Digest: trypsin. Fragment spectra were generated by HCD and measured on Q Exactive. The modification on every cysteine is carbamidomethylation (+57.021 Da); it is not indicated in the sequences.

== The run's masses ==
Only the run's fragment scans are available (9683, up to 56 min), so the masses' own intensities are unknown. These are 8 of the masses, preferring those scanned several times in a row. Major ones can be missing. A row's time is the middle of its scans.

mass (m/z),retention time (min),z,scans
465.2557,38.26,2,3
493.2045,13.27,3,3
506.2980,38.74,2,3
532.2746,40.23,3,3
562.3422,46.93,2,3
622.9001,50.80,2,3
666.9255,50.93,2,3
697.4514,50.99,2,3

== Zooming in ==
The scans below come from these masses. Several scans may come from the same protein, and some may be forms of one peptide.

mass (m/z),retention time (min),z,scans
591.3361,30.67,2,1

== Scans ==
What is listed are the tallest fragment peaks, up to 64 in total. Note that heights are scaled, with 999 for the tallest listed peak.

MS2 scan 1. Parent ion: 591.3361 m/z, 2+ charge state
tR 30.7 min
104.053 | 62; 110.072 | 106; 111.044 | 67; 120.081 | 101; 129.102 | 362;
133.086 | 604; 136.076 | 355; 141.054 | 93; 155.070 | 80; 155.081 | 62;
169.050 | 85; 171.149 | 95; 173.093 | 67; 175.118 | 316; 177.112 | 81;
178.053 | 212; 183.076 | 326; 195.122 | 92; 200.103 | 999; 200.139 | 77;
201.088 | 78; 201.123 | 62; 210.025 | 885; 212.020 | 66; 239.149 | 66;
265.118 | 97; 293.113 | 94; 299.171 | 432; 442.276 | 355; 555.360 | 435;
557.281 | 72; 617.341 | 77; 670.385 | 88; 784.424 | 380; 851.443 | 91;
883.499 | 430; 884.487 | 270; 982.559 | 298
Fragment matches: 175.12 -> y1 +R, 442.28 -> y4 +PIG, 555.36 -> y5 +L, 670.39 -> y6 +D, 784.42 -> y7 +N, 883.50 -> y8 +V, 982.56 -> y9 +V, 200.10 -> b2 +AQ, 299.17 -> b3 +V, 183.08 -> b2-NH3
Call: AQVVNDLPIGR (prob. 99%)

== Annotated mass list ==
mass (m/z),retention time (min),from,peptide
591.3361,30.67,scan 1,AQVVNDLPIGR